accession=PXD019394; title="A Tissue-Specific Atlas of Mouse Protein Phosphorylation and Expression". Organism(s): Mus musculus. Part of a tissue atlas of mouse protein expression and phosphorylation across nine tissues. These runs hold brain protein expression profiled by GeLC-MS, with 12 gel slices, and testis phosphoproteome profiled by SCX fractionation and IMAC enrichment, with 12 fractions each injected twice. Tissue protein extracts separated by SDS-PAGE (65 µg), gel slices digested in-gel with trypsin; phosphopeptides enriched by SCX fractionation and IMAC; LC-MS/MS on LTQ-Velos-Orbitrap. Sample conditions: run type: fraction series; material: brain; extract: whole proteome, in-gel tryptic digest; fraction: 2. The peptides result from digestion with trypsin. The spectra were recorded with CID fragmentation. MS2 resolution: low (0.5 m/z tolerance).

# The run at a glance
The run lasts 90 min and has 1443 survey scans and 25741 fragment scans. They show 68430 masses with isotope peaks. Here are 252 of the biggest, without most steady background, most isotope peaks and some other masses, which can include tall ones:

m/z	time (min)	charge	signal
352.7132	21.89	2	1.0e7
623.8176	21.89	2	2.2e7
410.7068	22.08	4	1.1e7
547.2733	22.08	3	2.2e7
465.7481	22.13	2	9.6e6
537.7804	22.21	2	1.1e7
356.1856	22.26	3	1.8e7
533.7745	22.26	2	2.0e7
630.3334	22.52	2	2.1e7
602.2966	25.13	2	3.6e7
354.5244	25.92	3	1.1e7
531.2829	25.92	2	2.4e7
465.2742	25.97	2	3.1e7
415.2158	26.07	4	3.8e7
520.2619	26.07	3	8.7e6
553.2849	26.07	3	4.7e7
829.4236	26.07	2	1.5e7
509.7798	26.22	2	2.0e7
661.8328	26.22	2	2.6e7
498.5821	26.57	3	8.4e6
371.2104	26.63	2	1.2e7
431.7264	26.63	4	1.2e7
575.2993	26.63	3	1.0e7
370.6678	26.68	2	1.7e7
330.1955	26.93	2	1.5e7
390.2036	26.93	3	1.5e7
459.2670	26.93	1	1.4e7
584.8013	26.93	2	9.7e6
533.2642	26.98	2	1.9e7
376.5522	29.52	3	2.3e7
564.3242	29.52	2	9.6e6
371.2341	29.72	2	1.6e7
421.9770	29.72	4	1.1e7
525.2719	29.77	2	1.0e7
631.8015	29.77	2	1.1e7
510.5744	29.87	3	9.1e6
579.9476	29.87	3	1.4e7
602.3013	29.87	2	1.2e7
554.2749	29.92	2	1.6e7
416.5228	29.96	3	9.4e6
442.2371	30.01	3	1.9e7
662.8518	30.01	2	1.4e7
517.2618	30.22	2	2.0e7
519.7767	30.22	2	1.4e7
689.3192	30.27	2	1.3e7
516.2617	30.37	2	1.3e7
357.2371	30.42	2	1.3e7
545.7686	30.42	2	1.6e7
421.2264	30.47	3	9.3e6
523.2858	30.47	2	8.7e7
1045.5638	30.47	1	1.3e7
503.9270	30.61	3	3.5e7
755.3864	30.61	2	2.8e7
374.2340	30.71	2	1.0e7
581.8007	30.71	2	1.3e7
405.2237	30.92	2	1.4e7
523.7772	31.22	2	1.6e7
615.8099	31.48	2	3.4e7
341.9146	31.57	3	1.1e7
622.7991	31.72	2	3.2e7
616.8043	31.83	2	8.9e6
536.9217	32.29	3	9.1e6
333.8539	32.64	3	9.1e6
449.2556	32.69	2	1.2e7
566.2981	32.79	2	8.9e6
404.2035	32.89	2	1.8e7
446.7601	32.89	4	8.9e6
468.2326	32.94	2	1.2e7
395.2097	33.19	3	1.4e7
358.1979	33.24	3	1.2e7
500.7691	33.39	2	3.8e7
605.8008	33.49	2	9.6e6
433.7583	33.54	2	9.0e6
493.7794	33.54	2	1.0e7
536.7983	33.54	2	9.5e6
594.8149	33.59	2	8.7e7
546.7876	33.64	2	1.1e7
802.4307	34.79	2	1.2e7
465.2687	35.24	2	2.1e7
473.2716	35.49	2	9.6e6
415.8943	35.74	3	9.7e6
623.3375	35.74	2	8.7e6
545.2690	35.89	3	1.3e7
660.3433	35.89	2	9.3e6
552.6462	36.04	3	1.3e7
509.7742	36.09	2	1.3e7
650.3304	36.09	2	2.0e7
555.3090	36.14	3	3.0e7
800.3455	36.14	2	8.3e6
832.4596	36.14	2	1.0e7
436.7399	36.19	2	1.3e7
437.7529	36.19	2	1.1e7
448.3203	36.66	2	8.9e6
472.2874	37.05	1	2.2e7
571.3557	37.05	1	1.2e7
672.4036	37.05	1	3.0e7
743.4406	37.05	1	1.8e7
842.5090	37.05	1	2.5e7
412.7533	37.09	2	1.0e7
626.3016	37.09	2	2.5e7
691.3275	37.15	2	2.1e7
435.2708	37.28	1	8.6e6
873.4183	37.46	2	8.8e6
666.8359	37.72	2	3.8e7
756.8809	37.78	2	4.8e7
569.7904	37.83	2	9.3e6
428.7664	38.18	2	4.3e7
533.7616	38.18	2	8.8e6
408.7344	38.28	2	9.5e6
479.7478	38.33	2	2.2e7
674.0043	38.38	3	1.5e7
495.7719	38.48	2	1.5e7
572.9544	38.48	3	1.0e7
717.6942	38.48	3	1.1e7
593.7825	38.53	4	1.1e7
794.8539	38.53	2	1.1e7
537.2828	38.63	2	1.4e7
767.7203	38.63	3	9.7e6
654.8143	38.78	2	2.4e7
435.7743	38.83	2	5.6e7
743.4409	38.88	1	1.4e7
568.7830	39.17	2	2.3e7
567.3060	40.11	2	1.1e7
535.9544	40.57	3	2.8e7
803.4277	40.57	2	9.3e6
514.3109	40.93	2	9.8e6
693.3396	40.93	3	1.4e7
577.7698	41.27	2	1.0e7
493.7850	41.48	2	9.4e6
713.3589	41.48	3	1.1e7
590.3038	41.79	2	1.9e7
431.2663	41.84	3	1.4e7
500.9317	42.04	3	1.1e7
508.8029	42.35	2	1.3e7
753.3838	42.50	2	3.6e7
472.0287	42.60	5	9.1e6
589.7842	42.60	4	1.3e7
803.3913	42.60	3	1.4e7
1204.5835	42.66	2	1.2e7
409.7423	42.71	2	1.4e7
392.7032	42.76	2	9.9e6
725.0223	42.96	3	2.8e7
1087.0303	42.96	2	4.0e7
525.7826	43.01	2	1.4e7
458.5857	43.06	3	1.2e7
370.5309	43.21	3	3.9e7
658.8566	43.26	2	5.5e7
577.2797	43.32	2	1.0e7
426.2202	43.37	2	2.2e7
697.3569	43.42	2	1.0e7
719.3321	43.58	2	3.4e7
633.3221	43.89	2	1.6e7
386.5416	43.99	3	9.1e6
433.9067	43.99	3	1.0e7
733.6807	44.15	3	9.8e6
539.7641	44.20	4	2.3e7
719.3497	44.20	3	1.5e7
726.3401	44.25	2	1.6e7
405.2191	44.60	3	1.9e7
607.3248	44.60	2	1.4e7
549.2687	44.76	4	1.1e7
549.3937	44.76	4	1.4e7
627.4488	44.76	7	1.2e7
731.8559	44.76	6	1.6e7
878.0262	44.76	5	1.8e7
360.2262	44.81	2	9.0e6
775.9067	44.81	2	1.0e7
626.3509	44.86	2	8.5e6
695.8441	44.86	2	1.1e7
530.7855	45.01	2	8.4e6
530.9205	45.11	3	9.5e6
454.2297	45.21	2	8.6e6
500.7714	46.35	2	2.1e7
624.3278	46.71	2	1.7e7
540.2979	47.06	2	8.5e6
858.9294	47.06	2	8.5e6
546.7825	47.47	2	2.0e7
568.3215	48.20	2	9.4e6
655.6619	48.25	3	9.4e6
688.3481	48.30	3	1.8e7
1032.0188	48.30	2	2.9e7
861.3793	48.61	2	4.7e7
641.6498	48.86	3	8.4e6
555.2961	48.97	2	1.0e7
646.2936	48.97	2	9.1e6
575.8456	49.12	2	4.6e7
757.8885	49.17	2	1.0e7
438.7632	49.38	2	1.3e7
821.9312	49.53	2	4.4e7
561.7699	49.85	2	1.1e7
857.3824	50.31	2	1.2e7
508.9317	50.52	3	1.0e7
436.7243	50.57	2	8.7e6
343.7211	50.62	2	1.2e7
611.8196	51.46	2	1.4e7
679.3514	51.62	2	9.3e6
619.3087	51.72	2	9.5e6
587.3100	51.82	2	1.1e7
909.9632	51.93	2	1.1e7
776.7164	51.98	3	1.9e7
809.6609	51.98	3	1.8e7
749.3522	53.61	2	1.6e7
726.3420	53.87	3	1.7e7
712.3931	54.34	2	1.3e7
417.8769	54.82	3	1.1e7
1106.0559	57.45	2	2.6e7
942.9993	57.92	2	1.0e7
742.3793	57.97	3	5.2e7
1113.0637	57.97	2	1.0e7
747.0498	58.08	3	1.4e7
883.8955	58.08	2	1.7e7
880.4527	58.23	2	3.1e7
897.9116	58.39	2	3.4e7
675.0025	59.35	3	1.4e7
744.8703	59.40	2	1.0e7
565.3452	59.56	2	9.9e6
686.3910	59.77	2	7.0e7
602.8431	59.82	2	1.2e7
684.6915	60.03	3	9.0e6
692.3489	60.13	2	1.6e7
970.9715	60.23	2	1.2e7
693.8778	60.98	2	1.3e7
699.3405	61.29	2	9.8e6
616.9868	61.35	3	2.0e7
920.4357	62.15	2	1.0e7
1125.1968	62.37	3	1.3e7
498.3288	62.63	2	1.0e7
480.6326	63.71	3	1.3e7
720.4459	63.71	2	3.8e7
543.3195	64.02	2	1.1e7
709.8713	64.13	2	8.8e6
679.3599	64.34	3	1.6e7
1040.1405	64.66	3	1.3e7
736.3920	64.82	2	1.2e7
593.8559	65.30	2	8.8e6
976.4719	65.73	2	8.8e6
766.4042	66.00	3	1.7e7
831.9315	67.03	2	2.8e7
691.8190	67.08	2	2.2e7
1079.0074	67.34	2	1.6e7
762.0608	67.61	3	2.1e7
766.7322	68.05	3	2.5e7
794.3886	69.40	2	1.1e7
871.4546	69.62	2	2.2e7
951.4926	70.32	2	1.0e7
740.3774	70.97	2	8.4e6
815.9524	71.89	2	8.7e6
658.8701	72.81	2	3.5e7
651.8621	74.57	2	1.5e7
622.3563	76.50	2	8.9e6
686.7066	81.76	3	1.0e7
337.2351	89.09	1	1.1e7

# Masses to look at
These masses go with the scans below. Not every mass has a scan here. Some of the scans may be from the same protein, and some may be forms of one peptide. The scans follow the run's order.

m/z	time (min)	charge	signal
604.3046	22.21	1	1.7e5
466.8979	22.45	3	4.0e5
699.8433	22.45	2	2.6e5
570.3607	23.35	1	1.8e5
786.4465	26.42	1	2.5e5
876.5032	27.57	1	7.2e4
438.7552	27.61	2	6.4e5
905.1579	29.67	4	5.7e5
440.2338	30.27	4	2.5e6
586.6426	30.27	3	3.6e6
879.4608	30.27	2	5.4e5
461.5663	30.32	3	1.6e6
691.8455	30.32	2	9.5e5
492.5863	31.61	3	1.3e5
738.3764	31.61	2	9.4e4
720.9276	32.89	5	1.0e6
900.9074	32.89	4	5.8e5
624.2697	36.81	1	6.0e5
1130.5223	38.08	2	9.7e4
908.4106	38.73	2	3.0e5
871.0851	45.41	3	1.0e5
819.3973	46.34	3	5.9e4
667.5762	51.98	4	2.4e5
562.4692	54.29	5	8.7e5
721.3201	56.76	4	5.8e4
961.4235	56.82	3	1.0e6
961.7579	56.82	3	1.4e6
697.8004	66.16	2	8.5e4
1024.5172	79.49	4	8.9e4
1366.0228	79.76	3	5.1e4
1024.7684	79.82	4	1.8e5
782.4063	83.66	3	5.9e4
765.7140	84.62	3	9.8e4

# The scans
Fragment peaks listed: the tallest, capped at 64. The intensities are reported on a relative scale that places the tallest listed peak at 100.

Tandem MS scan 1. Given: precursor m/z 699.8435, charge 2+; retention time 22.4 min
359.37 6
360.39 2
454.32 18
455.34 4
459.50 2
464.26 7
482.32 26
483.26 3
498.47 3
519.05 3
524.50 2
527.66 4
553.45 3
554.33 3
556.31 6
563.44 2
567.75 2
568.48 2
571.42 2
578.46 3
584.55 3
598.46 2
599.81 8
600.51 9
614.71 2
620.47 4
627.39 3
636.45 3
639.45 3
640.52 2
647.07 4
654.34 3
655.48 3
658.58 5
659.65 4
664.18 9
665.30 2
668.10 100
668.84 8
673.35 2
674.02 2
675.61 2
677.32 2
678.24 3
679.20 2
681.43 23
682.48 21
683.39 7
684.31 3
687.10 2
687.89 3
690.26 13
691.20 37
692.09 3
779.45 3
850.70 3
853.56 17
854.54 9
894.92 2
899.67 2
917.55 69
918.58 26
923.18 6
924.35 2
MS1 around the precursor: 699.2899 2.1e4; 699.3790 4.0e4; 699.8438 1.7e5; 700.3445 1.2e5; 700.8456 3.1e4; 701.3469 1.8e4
Fragment ions:
917.55  y(8)
691.20  precursor-H2O++
918.58  y(8) M+1
482.32  b(5)
454.32  a(5)
690.26  b(7)-H2O
599.81  y(11)++
464.26  b(5)-H2O
620.47  y(5)
779.45  b(8)
483.26  b(5) M+1
Candidate sequences: {"SLSGHPEAAQM[Oxidation]VR": "99%"}
From: Cytoskeleton-associated protein 5 (Ckap5, A2AGT5)

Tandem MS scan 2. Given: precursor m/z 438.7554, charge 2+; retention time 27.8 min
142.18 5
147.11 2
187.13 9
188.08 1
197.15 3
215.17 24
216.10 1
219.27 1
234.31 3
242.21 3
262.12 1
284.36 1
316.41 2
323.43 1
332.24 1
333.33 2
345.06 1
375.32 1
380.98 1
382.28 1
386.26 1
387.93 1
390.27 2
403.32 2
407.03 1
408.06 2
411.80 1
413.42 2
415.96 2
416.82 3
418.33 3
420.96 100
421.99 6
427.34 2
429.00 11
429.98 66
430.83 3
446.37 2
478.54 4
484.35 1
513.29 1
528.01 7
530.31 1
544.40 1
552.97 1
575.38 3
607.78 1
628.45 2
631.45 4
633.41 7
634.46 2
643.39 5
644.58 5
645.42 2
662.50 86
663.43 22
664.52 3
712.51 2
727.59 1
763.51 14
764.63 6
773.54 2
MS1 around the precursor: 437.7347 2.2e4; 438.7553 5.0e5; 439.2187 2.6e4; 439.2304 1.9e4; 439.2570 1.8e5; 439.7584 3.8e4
Fragment ions:
662.50  y(6)
429.98  precursor-H2O++
215.17  b(2)
663.43  y(6) M+1
763.51  y(7)
187.13  a(2)
764.63  y(7) M+1
643.39  b(6)
575.38  y(5)
197.15  b(2)-H2O
234.31  y(2)
Candidate sequences: {"ITSELVSK": "98%"}
From: Cytoskeleton-associated protein 5 (Ckap5, A2AGT5)

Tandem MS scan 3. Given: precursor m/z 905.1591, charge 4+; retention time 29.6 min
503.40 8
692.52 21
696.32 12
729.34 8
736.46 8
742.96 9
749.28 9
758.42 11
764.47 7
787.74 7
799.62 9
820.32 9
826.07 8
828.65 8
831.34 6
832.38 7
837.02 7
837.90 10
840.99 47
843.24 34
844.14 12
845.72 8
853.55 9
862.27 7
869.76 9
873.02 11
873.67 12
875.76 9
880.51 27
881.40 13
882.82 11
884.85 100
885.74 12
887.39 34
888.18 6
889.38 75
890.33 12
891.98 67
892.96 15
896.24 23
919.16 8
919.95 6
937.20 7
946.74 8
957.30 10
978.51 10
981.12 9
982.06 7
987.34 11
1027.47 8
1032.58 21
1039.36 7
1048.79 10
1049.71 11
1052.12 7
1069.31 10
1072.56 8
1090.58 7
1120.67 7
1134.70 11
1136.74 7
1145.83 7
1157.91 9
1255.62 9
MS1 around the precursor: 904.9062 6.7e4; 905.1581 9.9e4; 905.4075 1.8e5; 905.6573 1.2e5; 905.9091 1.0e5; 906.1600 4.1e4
Fragment ions:
843.24  y(24)+++
987.34  b(18)++
873.02  y(16)++ or b(15)++
1134.70  y(10)
978.51  b(18)-H2O++
799.62  b(22)+++
845.72  y(7)
503.40  y(4)
729.34  b(6)-H2O
1052.12  b(19)-H2O++
1120.67  y(31)+++
862.27  b(7)
Candidate sequences: {"EQHQHSDLDSNQTHSAGTM[Oxidation]TSSSSTTNIDDLKK at M+1": "75%", "EQHQHSDLDSNQTHSAGTM[Oxidation]TSSSSTTN[Deamidated]IDDLKK": "5%", "none of these": "20%"}
From: Cytoskeleton-associated protein 5 (Ckap5, A2AGT5), if the peptide is right

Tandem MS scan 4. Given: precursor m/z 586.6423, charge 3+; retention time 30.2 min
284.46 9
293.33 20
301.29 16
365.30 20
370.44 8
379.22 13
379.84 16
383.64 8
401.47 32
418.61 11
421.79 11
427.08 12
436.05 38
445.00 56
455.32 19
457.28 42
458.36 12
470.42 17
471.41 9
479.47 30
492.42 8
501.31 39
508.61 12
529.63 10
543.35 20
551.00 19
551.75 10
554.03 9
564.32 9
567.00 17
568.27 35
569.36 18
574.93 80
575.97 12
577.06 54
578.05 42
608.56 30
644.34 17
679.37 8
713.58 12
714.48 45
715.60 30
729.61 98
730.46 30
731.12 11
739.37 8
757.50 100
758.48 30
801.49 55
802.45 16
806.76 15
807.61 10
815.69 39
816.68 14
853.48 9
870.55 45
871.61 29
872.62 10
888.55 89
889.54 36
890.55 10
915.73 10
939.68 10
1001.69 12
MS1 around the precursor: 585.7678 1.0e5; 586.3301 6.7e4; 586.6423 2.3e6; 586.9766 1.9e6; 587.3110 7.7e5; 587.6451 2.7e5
Fragment ions:
757.50  b(7)
729.61  b(13)++
888.55  y(8)
445.00  y(8)++
801.49  y(7)
714.48  y(6)
870.55  b(8)
457.28  y(4)
501.31  y(9)++
436.05  b(8)++
889.54  y(8) M+1
401.47  y(7)++
608.56  y(11)++
758.48  b(7) M+1
479.47  b(9)++
871.61  b(8) M+1
293.33  y(5)++
543.35  b(5)
644.34  b(6)
470.42  b(9)-H2O++
802.45  y(7) M+1
301.29  y(3)
806.76  b(15)++
379.22  b(7)++
458.36  y(4) M+1
1001.69  y(9)
739.37  b(7)-H2O
Candidate sequences: {"SSRPDTLLSSEQRPGK": "99%"}
From: Microtubule-associated protein 1A (Map1a, Q9QYR6)

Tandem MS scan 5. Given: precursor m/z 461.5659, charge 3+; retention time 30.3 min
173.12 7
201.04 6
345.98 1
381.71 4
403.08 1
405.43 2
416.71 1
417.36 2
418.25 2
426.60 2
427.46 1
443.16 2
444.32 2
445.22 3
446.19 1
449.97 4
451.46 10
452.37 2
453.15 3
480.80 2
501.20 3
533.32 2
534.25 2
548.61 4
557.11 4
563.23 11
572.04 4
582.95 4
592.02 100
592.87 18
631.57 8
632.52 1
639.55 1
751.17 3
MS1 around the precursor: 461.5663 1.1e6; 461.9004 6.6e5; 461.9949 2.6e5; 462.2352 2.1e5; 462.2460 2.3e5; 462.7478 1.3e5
Fragment ions:
592.02  y(11)++
451.46  y(8)++
201.04  b(2)
548.61  y(10)++
582.95  y(11)-H2O++
Candidate sequences: {"SLSGHPEAAQMVR": "99%"}
From: Cytoskeleton-associated protein 5 (Ckap5, A2AGT5)

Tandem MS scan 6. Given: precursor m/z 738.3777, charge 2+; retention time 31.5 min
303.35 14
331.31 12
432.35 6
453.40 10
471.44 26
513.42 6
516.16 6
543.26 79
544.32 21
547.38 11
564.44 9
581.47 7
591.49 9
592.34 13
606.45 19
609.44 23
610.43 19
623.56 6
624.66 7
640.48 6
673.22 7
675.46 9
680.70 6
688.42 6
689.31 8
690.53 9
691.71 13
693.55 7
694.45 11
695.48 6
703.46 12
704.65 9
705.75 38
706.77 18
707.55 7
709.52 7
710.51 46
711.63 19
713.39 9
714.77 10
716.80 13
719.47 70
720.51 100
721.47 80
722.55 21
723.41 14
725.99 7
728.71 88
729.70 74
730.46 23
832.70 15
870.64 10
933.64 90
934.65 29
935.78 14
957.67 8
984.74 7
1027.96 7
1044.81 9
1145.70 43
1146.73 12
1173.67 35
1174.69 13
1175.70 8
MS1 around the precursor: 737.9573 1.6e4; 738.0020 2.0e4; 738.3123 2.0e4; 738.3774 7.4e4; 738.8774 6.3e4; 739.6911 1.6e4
Against scan 4, the neutral mass is about 282.16 Da lighter. The peaks in common include scan 4's b(5) and b(8). Moved by the same mass: scan 4's y(6) to 432.35 (y(3) here), y(8) to 606.45 (y(5) here), y(9) to 719.47 (y(6) here).
Fragment ions:
933.64  y(8)
543.26  b(5)
719.47  y(6)
1145.70  y(10)
1173.67  b(11)
934.65  y(8) M+1
544.32  b(5) M+1
606.45  y(5)
832.70  y(7)
303.35  y(2) or a(3)
1174.69  b(11) M+1
1146.73  y(10) M+1
331.31  b(3)
870.64  b(8)
957.67  b(9)
432.35  y(3)
Candidate sequences: {"SSRPDTLLSSEQR": "99%"}
From: Microtubule-associated protein 1A (Map1a, Q9QYR6)

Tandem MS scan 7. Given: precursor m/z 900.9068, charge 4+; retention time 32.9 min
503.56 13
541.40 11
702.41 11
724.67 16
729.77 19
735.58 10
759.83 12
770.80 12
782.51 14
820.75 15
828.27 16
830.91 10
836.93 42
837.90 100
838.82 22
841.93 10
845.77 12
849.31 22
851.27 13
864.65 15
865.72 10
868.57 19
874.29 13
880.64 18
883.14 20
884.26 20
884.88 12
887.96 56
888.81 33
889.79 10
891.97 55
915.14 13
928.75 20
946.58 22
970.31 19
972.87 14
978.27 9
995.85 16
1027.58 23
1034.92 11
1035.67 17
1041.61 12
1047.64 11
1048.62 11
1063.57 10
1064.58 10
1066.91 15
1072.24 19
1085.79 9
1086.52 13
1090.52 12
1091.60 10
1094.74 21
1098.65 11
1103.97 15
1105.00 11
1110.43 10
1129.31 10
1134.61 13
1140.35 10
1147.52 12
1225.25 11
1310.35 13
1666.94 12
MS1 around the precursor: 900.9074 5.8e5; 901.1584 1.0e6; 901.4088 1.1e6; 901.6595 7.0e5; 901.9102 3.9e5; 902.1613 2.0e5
Fragment ions:
837.90  y(24)+++
946.58  y(8)
972.87  y(19)++
1134.61  y(10)
503.56  y(4)
1090.52  b(9)
770.80  y(22)+++
1047.64  y(9)
1225.25  b(23)-H2O++
Candidate sequences: {"EQHQHSDLDSNQTHSAGTMTSSSSTTNIDDLKK": "90%"}
From: Cytoskeleton-associated protein 5 (Ckap5, A2AGT5)

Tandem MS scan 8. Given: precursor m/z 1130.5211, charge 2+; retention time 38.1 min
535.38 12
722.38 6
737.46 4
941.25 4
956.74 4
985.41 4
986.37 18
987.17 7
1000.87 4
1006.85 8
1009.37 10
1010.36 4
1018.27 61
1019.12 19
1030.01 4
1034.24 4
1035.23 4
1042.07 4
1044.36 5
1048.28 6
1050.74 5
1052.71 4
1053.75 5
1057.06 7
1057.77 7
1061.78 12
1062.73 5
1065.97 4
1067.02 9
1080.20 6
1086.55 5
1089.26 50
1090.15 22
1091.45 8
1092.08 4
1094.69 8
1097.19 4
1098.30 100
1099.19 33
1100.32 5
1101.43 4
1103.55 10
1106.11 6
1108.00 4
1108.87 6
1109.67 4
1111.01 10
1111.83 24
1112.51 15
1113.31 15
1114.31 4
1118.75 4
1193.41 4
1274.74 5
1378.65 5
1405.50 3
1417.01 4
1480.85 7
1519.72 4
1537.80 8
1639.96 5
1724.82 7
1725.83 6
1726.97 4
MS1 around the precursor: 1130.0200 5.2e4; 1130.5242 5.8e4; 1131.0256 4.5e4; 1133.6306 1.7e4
Fragment ions:
1018.27  y(20)++
1061.78  y(21)++
535.38  y(5)
1009.37  y(20)-H2O++
1006.85  b(20)++
1537.80  y(15)
1724.82  b(17)
1480.85  y(14)
1725.83  b(17) M+1
722.38  b(7)
1274.74  b(13)
737.46  y(7)
1519.72  y(15)-H2O
985.41  y(9)
Candidate sequences: {"HSPGEITGPGGHFM[Oxidation]TSDSSLTK at M+1": "90%"}
From: Microtubule-associated protein 1A (Map1a, Q9QYR6)

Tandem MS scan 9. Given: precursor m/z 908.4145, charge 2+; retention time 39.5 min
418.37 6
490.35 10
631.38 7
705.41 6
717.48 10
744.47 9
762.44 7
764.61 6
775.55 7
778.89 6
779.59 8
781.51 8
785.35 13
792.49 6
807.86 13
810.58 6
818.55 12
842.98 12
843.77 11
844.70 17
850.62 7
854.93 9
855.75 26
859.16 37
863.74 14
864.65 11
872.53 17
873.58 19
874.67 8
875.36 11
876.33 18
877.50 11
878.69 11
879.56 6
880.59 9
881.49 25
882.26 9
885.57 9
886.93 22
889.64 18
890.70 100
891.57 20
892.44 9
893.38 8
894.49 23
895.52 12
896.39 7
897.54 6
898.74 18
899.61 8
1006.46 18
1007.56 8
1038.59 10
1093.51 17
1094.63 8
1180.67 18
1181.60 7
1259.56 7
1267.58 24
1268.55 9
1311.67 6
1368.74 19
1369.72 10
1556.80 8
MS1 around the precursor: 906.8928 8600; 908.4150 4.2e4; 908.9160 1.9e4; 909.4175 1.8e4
Fragment ions:
1267.58  y(12)
1368.74  y(13)
1180.67  y(11)
1006.46  y(9)
1093.51  y(10)
818.55  y(7)
490.35  y(4)
1369.72  y(13) M+1
717.48  y(6)
1268.55  y(12) M+1
1556.80  b(16)
1007.56  y(9) M+1
1094.63  y(10) M+1
1181.60  y(11) M+1
705.41  b(8)-H2O
810.58  b(9)
Candidate sequences: {"SAGTMTSSSSTTNIDDLK": "99%"}
From: Cytoskeleton-associated protein 5 (Ckap5, A2AGT5)

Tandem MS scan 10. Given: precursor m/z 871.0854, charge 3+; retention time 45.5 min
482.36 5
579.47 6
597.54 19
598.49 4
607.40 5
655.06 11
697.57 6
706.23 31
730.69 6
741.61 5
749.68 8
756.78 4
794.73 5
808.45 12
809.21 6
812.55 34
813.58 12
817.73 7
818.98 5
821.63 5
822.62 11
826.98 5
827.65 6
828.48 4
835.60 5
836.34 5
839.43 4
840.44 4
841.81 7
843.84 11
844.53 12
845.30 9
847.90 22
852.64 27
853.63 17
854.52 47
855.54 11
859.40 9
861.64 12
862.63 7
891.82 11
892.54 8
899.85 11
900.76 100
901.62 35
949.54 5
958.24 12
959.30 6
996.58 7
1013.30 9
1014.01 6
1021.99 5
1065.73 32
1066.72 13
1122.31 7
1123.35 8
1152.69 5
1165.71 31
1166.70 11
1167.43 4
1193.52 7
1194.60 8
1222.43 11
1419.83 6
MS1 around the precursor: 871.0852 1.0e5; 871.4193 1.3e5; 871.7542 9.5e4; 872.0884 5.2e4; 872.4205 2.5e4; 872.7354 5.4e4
Fragment ions:
900.76  y(17)++
812.55  b(8)
1065.73  y(20)++
1165.71  y(22)++
597.54  y(11)++
808.45  y(15)++
813.58  b(8) M+1
958.24  y(18)++
1222.43  y(23)++
655.06  y(12)++
1013.30  y(19)-H2O++ or y(19)-NH3++
1122.31  y(21)++
996.58  b(10)
1193.52  y(11)
697.57  b(7)
482.36  b(5)
1021.99  y(19)++
Candidate sequences: {"APISLSQDPSPPLN[Deamidated]GSTTSC[Carbamidomethyl]GPDRR": "90%"}
From: Microtubule-associated protein 1A (Map1a, Q9QYR6)

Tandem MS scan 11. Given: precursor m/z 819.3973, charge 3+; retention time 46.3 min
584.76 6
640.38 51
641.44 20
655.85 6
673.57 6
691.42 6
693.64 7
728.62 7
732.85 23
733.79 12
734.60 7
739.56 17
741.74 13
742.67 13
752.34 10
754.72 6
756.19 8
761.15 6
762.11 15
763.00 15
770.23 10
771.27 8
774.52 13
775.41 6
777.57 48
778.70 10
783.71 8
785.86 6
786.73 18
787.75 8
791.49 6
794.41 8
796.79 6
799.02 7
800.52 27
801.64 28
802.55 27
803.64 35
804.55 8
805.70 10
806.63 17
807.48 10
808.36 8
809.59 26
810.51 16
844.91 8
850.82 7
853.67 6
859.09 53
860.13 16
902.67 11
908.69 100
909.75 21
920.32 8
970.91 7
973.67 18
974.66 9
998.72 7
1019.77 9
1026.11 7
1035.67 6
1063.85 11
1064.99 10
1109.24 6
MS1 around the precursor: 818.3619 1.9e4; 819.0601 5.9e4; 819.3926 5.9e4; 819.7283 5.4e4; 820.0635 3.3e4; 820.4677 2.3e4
Fragment ions: no assignments
Candidate sequences: not identified

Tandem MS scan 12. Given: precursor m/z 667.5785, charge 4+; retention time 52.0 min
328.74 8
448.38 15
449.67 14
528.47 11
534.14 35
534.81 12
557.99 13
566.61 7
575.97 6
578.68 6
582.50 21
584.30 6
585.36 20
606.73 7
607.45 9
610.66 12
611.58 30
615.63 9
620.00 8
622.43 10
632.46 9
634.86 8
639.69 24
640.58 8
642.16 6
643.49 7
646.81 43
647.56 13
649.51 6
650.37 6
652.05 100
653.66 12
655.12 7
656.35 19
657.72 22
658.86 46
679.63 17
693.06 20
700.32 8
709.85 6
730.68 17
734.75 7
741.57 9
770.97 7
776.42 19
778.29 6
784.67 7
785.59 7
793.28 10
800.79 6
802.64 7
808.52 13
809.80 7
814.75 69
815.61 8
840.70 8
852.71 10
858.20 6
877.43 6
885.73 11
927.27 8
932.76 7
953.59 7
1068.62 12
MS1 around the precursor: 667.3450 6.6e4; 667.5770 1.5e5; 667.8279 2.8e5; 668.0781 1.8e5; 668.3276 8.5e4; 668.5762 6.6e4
Fragment ions:
814.75  y(20)+++
646.81  b(11)-H2O++
534.14  y(13)+++
693.06  y(17)+++
585.36  y(4)
776.42  y(19)+++
656.35  y(5)
730.68  y(18)+++
679.63  y(11)++
448.38  y(3)
557.99  y(9)++
534.81  b(9)++
1068.62  b(9)
885.73  b(15)++
328.74  y(5)++
953.59  b(8)
858.20  y(14)++
Candidate sequences: {"ILDHLTM[Oxidation]IDNKNESELEAHLC[Carbamidomethyl]R": "99%"}
From: Cytoskeleton-associated protein 5 (Ckap5, A2AGT5)

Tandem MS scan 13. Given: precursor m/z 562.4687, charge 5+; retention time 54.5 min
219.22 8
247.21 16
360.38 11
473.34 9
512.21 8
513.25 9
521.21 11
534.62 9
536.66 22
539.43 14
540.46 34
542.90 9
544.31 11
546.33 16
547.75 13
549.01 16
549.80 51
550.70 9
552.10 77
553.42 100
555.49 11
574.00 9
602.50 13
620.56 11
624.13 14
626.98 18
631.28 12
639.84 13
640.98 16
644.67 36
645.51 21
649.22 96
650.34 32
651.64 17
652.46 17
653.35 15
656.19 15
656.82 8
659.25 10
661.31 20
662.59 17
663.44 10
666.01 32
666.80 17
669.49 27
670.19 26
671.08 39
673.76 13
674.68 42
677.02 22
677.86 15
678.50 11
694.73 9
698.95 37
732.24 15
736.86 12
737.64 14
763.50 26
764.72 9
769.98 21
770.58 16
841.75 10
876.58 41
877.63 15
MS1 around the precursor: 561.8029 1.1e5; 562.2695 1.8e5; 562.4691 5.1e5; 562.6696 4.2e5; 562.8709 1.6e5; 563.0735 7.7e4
Fragment ions: no assignments
Candidate sequences: not identified

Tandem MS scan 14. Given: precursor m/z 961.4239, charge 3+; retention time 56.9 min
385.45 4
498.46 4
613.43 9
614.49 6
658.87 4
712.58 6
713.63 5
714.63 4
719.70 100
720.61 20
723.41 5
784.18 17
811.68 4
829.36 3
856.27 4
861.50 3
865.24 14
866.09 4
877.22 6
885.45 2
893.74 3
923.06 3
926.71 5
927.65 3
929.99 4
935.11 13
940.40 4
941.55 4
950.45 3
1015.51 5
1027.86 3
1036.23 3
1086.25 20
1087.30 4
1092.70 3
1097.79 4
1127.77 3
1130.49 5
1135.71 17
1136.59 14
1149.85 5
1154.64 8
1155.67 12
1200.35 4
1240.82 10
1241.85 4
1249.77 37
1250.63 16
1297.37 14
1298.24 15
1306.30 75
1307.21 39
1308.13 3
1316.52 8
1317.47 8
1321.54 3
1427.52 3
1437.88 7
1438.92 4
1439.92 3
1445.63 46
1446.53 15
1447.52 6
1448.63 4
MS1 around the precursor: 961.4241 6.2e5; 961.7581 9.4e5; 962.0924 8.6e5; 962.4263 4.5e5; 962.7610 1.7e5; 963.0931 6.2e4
Fragment ions:
719.70  y(14)++
1306.30  b(26)++
1445.63  b(14)
1249.77  b(25)++
1086.25  b(22)++
1135.71  b(23)++
784.18  y(15)++
1446.53  b(14) M+1
1297.37  b(26)-H2O++
865.24  b(17)++
1240.82  b(25)-H2O++
613.43  y(5)
1317.47  b(13) M+1
1316.52  b(13)
1154.64  y(11)
1437.88  y(14)
712.58  y(6)
877.22  y(17)++
723.41  b(14)++
1130.49  b(11)
926.71  y(8)
1015.51  b(10)
498.46  y(4)
385.45  y(3)
658.87  b(13)++
811.68  y(7)
1097.79  y(10)
1438.92  y(14) M+1
829.36  b(8)
927.65  y(8) M+1
Candidate sequences: {"HSTSATDEGEDGEEPGEGGNDVVDLLPR": "99%"}
From: Cytoskeleton-associated protein 5 (Ckap5, A2AGT5)

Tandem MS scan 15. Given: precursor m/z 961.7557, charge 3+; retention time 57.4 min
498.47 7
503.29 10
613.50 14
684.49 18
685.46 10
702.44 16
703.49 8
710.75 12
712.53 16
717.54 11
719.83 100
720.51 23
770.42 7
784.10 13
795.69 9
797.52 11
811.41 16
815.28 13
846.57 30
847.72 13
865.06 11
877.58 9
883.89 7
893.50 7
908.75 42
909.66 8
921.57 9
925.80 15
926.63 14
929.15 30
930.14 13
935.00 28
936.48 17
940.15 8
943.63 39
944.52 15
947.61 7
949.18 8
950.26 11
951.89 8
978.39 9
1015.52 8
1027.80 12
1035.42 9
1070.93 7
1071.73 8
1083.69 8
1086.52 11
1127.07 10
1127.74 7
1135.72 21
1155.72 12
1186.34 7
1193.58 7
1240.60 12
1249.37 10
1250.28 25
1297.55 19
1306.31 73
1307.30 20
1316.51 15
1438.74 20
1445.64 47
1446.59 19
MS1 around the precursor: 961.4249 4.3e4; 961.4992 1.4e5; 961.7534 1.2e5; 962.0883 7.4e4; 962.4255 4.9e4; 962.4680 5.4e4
Against scan 14, the neutral mass is about 1.00 Da heavier. Recurring here: scan 14's b(17)++, b(22)++, b(26)++, y(4), y(5), y(6), y(14)++ and y(17)++.
Fragment ions:
719.83  y(14)++
1306.31  b(26)++
1445.64  b(14)
935.00  y(18)++
1250.28  b(25)++
1438.74  y(14)
1446.59  b(14) M+1
712.53  y(6)
811.41  b(8)-H2O or y(7)
1316.51  b(13)
613.50  y(5)
1155.72  y(11)
1086.52  b(22)++
865.06  b(17)++
1127.07  b(23)-H2O++
877.58  y(17)++
1083.69  y(21)-H2O++
1015.52  b(10)
1193.58  b(24)++
498.47  y(4)
893.50  b(18)++
Candidate sequences: {"HSTSATDEGEDGEEPGEGGN[Deamidated]DVVDLLPR": "98%"}
From: Cytoskeleton-associated protein 5 (Ckap5, A2AGT5)

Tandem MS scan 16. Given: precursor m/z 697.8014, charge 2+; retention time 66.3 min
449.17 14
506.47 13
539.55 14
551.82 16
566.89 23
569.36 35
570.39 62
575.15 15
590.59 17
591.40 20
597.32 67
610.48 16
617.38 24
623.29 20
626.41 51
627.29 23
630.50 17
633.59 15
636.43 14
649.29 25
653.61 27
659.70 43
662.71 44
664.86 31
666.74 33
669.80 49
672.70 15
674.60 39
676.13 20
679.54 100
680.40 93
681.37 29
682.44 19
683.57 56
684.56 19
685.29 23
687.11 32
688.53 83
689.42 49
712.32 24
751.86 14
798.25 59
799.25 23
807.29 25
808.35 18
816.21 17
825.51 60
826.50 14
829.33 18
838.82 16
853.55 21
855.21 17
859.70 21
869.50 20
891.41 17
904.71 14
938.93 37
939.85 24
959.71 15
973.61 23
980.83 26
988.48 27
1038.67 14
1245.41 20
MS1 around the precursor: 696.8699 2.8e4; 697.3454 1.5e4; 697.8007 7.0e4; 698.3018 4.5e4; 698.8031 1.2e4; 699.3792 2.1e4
Fragment ions:
688.53  precursor-H2O++
597.32  b(5)
570.39  y(4)
825.51  b(7)
798.25  y(6)
683.57  y(5)
988.48  b(8)
712.32  b(6)
799.25  y(6) M+1
869.50  y(7)
684.56  y(5) M+1
826.50  b(7) M+1
Candidate sequences: {"SFQYADIYEQM": "99%"}
From: Microtubule-associated protein 1A (Map1a, Q9QYR6)

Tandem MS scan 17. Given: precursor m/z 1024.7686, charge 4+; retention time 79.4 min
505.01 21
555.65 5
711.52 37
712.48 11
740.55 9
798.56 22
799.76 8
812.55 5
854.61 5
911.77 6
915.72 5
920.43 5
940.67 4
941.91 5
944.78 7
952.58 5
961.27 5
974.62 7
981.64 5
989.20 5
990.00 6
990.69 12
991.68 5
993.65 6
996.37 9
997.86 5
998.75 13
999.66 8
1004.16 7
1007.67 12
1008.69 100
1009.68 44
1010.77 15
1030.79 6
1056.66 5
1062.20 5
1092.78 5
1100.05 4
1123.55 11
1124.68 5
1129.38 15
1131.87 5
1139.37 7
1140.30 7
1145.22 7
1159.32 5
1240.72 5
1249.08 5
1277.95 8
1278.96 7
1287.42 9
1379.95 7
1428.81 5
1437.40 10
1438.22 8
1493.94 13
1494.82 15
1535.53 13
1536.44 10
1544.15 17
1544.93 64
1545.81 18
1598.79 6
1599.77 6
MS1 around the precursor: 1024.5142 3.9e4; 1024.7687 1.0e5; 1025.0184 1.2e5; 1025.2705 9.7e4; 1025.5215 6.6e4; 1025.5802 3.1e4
Fragment ions:
1008.69  y(10)
1009.68  y(10) M+1
711.52  y(7)
798.56  y(8)
505.01  y(10)++
1544.15  b(30)++
998.75  b(20)++
1535.53  b(30)-H2O++
1493.94  b(29)++
990.69  y(10)-H2O
712.48  y(7) M+1
1437.40  b(28)++
740.55  b(7)
799.76  y(8) M+1
1379.95  b(27)++
1598.79  b(16)
1599.77  b(16) M+1
911.77  y(9)
555.65  y(11)++
1428.81  b(14)
1092.78  y(11)-NH3
940.67  b(9)
Candidate sequences: {"FPPGLEVAEQSSGELGPGNEPAAHSLWDLTPLSPAPLASR at M+1": "85%", "none of these": "15%"}
From: Microtubule-associated protein 1A (Map1a, Q9QYR6)

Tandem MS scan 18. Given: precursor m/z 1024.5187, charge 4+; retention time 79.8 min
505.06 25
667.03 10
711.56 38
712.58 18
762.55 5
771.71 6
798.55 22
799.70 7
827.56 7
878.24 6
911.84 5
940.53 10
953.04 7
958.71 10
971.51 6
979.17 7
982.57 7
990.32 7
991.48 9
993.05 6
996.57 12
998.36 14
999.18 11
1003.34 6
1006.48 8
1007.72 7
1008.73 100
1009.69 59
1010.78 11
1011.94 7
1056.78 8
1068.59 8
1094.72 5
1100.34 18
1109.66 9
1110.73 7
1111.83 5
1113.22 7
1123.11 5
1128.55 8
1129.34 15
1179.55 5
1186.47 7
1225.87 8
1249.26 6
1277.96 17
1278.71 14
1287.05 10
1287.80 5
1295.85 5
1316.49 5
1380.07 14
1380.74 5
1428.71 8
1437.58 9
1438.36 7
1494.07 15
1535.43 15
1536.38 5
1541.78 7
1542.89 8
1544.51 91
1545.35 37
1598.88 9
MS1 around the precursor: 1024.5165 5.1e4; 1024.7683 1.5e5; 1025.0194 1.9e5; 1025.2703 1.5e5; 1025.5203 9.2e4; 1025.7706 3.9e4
Fragment ions:
1008.73  y(10)
1544.51  b(30)++
1009.69  y(10) M+1
711.56  y(7)
505.06  y(10)++
798.55  y(8)
712.58  y(7) M+1
1277.96  y(25)++ or b(26)-H2O++
1535.43  b(30)-H2O++
1494.07  b(29)++
1380.07  b(27)++
1287.05  b(26)++
940.53  b(9)
1598.88  b(16)
1109.66  y(11)
1437.58  b(28)++
1068.59  b(10)
1428.71  b(14)
799.70  y(8) M+1
1110.73  y(11) M+1
1541.78  b(15)
1249.26  y(24)++
762.55  y(14)++
Candidate sequences: {"FPPGLEVAEQSSGELGPGNEPAAHSLWDLTPLSPAPLASR": "90%"}
From: Microtubule-associated protein 1A (Map1a, Q9QYR6)

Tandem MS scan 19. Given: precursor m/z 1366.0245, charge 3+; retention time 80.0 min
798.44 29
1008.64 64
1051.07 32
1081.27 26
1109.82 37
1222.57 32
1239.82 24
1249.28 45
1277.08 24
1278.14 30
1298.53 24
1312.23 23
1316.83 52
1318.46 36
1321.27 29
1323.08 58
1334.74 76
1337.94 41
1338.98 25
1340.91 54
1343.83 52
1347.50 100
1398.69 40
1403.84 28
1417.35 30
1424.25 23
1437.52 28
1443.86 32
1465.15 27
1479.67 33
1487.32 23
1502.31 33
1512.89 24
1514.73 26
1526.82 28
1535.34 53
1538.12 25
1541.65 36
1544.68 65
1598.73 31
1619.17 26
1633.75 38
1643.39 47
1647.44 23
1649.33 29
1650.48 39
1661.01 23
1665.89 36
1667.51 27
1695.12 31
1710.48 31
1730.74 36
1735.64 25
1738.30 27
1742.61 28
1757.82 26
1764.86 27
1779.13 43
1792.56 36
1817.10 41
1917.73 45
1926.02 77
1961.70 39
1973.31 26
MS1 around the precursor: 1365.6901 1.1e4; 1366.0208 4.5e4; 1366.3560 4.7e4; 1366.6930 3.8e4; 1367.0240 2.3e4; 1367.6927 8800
Fragment ions:
1334.74  y(26)++
1544.68  b(30)++
1008.64  y(10)
1643.39  y(32)++
1337.94  y(13)
1961.70  b(39)++
1109.82  y(11)
1222.57  y(12)
1598.73  b(16)
1278.14  y(25)++ or b(26)-H2O++
798.44  y(8)
1514.73  y(30)++
1338.98  y(13) M+1
Candidate sequences: {"FPPGLEVAEQSSGELGPGN[Deamidated]EPAAHSLWDLTPLSPAPLASR": "20%", "FPPGLEVAEQSSGELGPGNEPAAHSLWDLTPLSPAPLASR at M+1": "10%", "none of these": "70%"}
From: Microtubule-associated protein 1A (Map1a, Q9QYR6), if the peptide is right

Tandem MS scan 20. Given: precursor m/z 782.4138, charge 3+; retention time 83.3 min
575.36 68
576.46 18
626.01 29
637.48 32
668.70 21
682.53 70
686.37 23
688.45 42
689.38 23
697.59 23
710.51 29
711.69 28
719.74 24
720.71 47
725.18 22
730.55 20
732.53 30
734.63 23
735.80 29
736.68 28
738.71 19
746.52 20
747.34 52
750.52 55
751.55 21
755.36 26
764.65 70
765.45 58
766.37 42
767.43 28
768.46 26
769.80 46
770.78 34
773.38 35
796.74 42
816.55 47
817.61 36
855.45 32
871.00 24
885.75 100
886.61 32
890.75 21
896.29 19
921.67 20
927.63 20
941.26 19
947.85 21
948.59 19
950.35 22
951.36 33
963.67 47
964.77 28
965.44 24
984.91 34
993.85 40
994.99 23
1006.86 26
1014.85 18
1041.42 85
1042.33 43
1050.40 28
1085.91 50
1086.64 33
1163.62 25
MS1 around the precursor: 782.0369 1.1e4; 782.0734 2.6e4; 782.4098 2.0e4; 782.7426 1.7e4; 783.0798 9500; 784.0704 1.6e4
Fragment ions:
575.36  y(5)
750.52  b(6)
816.55  y(7)
963.67  y(8)
688.45  y(6)
855.45  y(15)++
637.48  b(5)
964.77  y(8) M+1
689.38  y(6) M+1
751.55  b(6) M+1
576.46  y(5) M+1
Candidate sequences: {"LYSC[Carbamidomethyl]IIGN[Deamidated]M[Oxidation]ISLFQIESLAR": "60%", "LYSC[Carbamidomethyl]IIGNM[Oxidation]ISLFQIESLAR at M+1": "30%"}
From: Cytoskeleton-associated protein 5 (Ckap5, A2AGT5)

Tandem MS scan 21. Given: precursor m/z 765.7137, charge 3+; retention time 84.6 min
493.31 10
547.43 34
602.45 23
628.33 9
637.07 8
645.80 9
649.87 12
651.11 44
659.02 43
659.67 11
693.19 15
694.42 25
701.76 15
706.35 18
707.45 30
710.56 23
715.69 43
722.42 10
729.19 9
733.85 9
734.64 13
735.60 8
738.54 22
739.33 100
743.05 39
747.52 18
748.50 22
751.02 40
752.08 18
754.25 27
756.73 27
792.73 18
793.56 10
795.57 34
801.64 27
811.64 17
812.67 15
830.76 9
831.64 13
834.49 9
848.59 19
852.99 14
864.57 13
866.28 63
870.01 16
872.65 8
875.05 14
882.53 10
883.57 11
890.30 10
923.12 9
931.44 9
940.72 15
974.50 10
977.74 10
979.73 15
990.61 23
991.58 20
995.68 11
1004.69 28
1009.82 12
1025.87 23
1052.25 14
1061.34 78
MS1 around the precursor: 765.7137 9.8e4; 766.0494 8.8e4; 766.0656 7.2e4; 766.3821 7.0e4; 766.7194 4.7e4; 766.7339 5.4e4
Fragment ions:
1061.34  b(19)++
866.28  y(7) or b(16)-H2O++
659.02  b(12)++
715.69  b(13)++
751.02  b(14)++
547.43  y(4)
795.57  y(6)
1004.69  b(18)++
801.64  b(15)++
694.42  y(5)
602.45  b(11)++
979.73  y(8)
940.72  b(17)++
875.05  b(16)++
Candidate sequences: {"AEAM[Oxidation]SGHIDQFLIATFMQLR": "90%"}
From: Cytoskeleton-associated protein 5 (Ckap5, A2AGT5)

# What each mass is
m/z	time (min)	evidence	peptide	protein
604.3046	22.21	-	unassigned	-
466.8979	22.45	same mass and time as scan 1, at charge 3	SLSGHPEAAQM[Oxidation]VR	Ckap5
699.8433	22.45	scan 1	SLSGHPEAAQM[Oxidation]VR	Ckap5
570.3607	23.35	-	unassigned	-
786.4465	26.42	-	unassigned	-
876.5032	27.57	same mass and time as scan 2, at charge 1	ITSELVSK	Ckap5
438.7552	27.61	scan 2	ITSELVSK	Ckap5
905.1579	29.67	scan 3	EQHQHSDLDSNQTHSAGTM[Oxidation]TSSSSTTNIDDLKK at M+1 (uncertain)	Ckap5, if the peptide is right
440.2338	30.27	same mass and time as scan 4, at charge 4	SSRPDTLLSSEQRPGK	Map1a
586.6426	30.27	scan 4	SSRPDTLLSSEQRPGK	Map1a
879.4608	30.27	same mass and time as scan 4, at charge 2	SSRPDTLLSSEQRPGK	Map1a
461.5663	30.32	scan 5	SLSGHPEAAQMVR	Ckap5
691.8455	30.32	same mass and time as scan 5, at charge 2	SLSGHPEAAQMVR	Ckap5
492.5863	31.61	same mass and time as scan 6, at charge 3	SSRPDTLLSSEQR	Map1a
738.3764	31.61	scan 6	SSRPDTLLSSEQR	Map1a
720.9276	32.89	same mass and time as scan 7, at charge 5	EQHQHSDLDSNQTHSAGTMTSSSSTTNIDDLKK	Ckap5
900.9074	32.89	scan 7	EQHQHSDLDSNQTHSAGTMTSSSSTTNIDDLKK	Ckap5
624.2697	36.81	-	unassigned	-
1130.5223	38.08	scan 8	HSPGEITGPGGHFM[Oxidation]TSDSSLTK at M+1	Map1a
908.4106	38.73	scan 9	SAGTMTSSSSTTNIDDLK	Ckap5
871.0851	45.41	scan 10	APISLSQDPSPPLN[Deamidated]GSTTSC[Carbamidomethyl]GPDRR	Map1a
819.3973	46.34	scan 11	unassigned	-
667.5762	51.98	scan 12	ILDHLTM[Oxidation]IDNKNESELEAHLC[Carbamidomethyl]R	Ckap5
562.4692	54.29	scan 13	unassigned	-
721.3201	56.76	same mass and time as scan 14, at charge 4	HSTSATDEGEDGEEPGEGGNDVVDLLPR	Ckap5
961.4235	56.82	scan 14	HSTSATDEGEDGEEPGEGGNDVVDLLPR	Ckap5
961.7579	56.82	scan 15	HSTSATDEGEDGEEPGEGGN[Deamidated]DVVDLLPR	Ckap5
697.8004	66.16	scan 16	SFQYADIYEQM	Map1a
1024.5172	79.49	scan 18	FPPGLEVAEQSSGELGPGNEPAAHSLWDLTPLSPAPLASR	Map1a
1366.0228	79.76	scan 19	FPPGLEVAEQSSGELGPGN[Deamidated]EPAAHSLWDLTPLSPAPLASR (only a guess)	Map1a, if the peptide is right
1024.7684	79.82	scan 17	FPPGLEVAEQSSGELGPGNEPAAHSLWDLTPLSPAPLASR at M+1	Map1a
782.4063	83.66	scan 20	LYSC[Carbamidomethyl]IIGN[Deamidated]M[Oxidation]ISLFQIESLAR (uncertain)	Ckap5
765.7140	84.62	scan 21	AEAM[Oxidation]SGHIDQFLIATFMQLR	Ckap5

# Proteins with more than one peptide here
- Scans 1, 2, 5, 7, 9, 12, 14, 15, 20 and 21: 8 peptides of Cytoskeleton-associated protein 5 (Ckap5, A2AGT5). These scans cover residues 827-854, 861-868, 1469-1481, 1574-1593, 1613-1632, 1775-1796 and 1990-2022 of its 2032 residues. Scan 3 may belong here too.
- Scans 4, 6, 8, 10, 16, 17 and 18: 6 peptides of Microtubule-associated protein 1A (Map1a, Q9QYR6). These scans cover residues 1288-1309, 1935-1945, 2039-2063, 2249-2288 and 2378-2393 of its 2776 residues. Scan 19 may belong here too.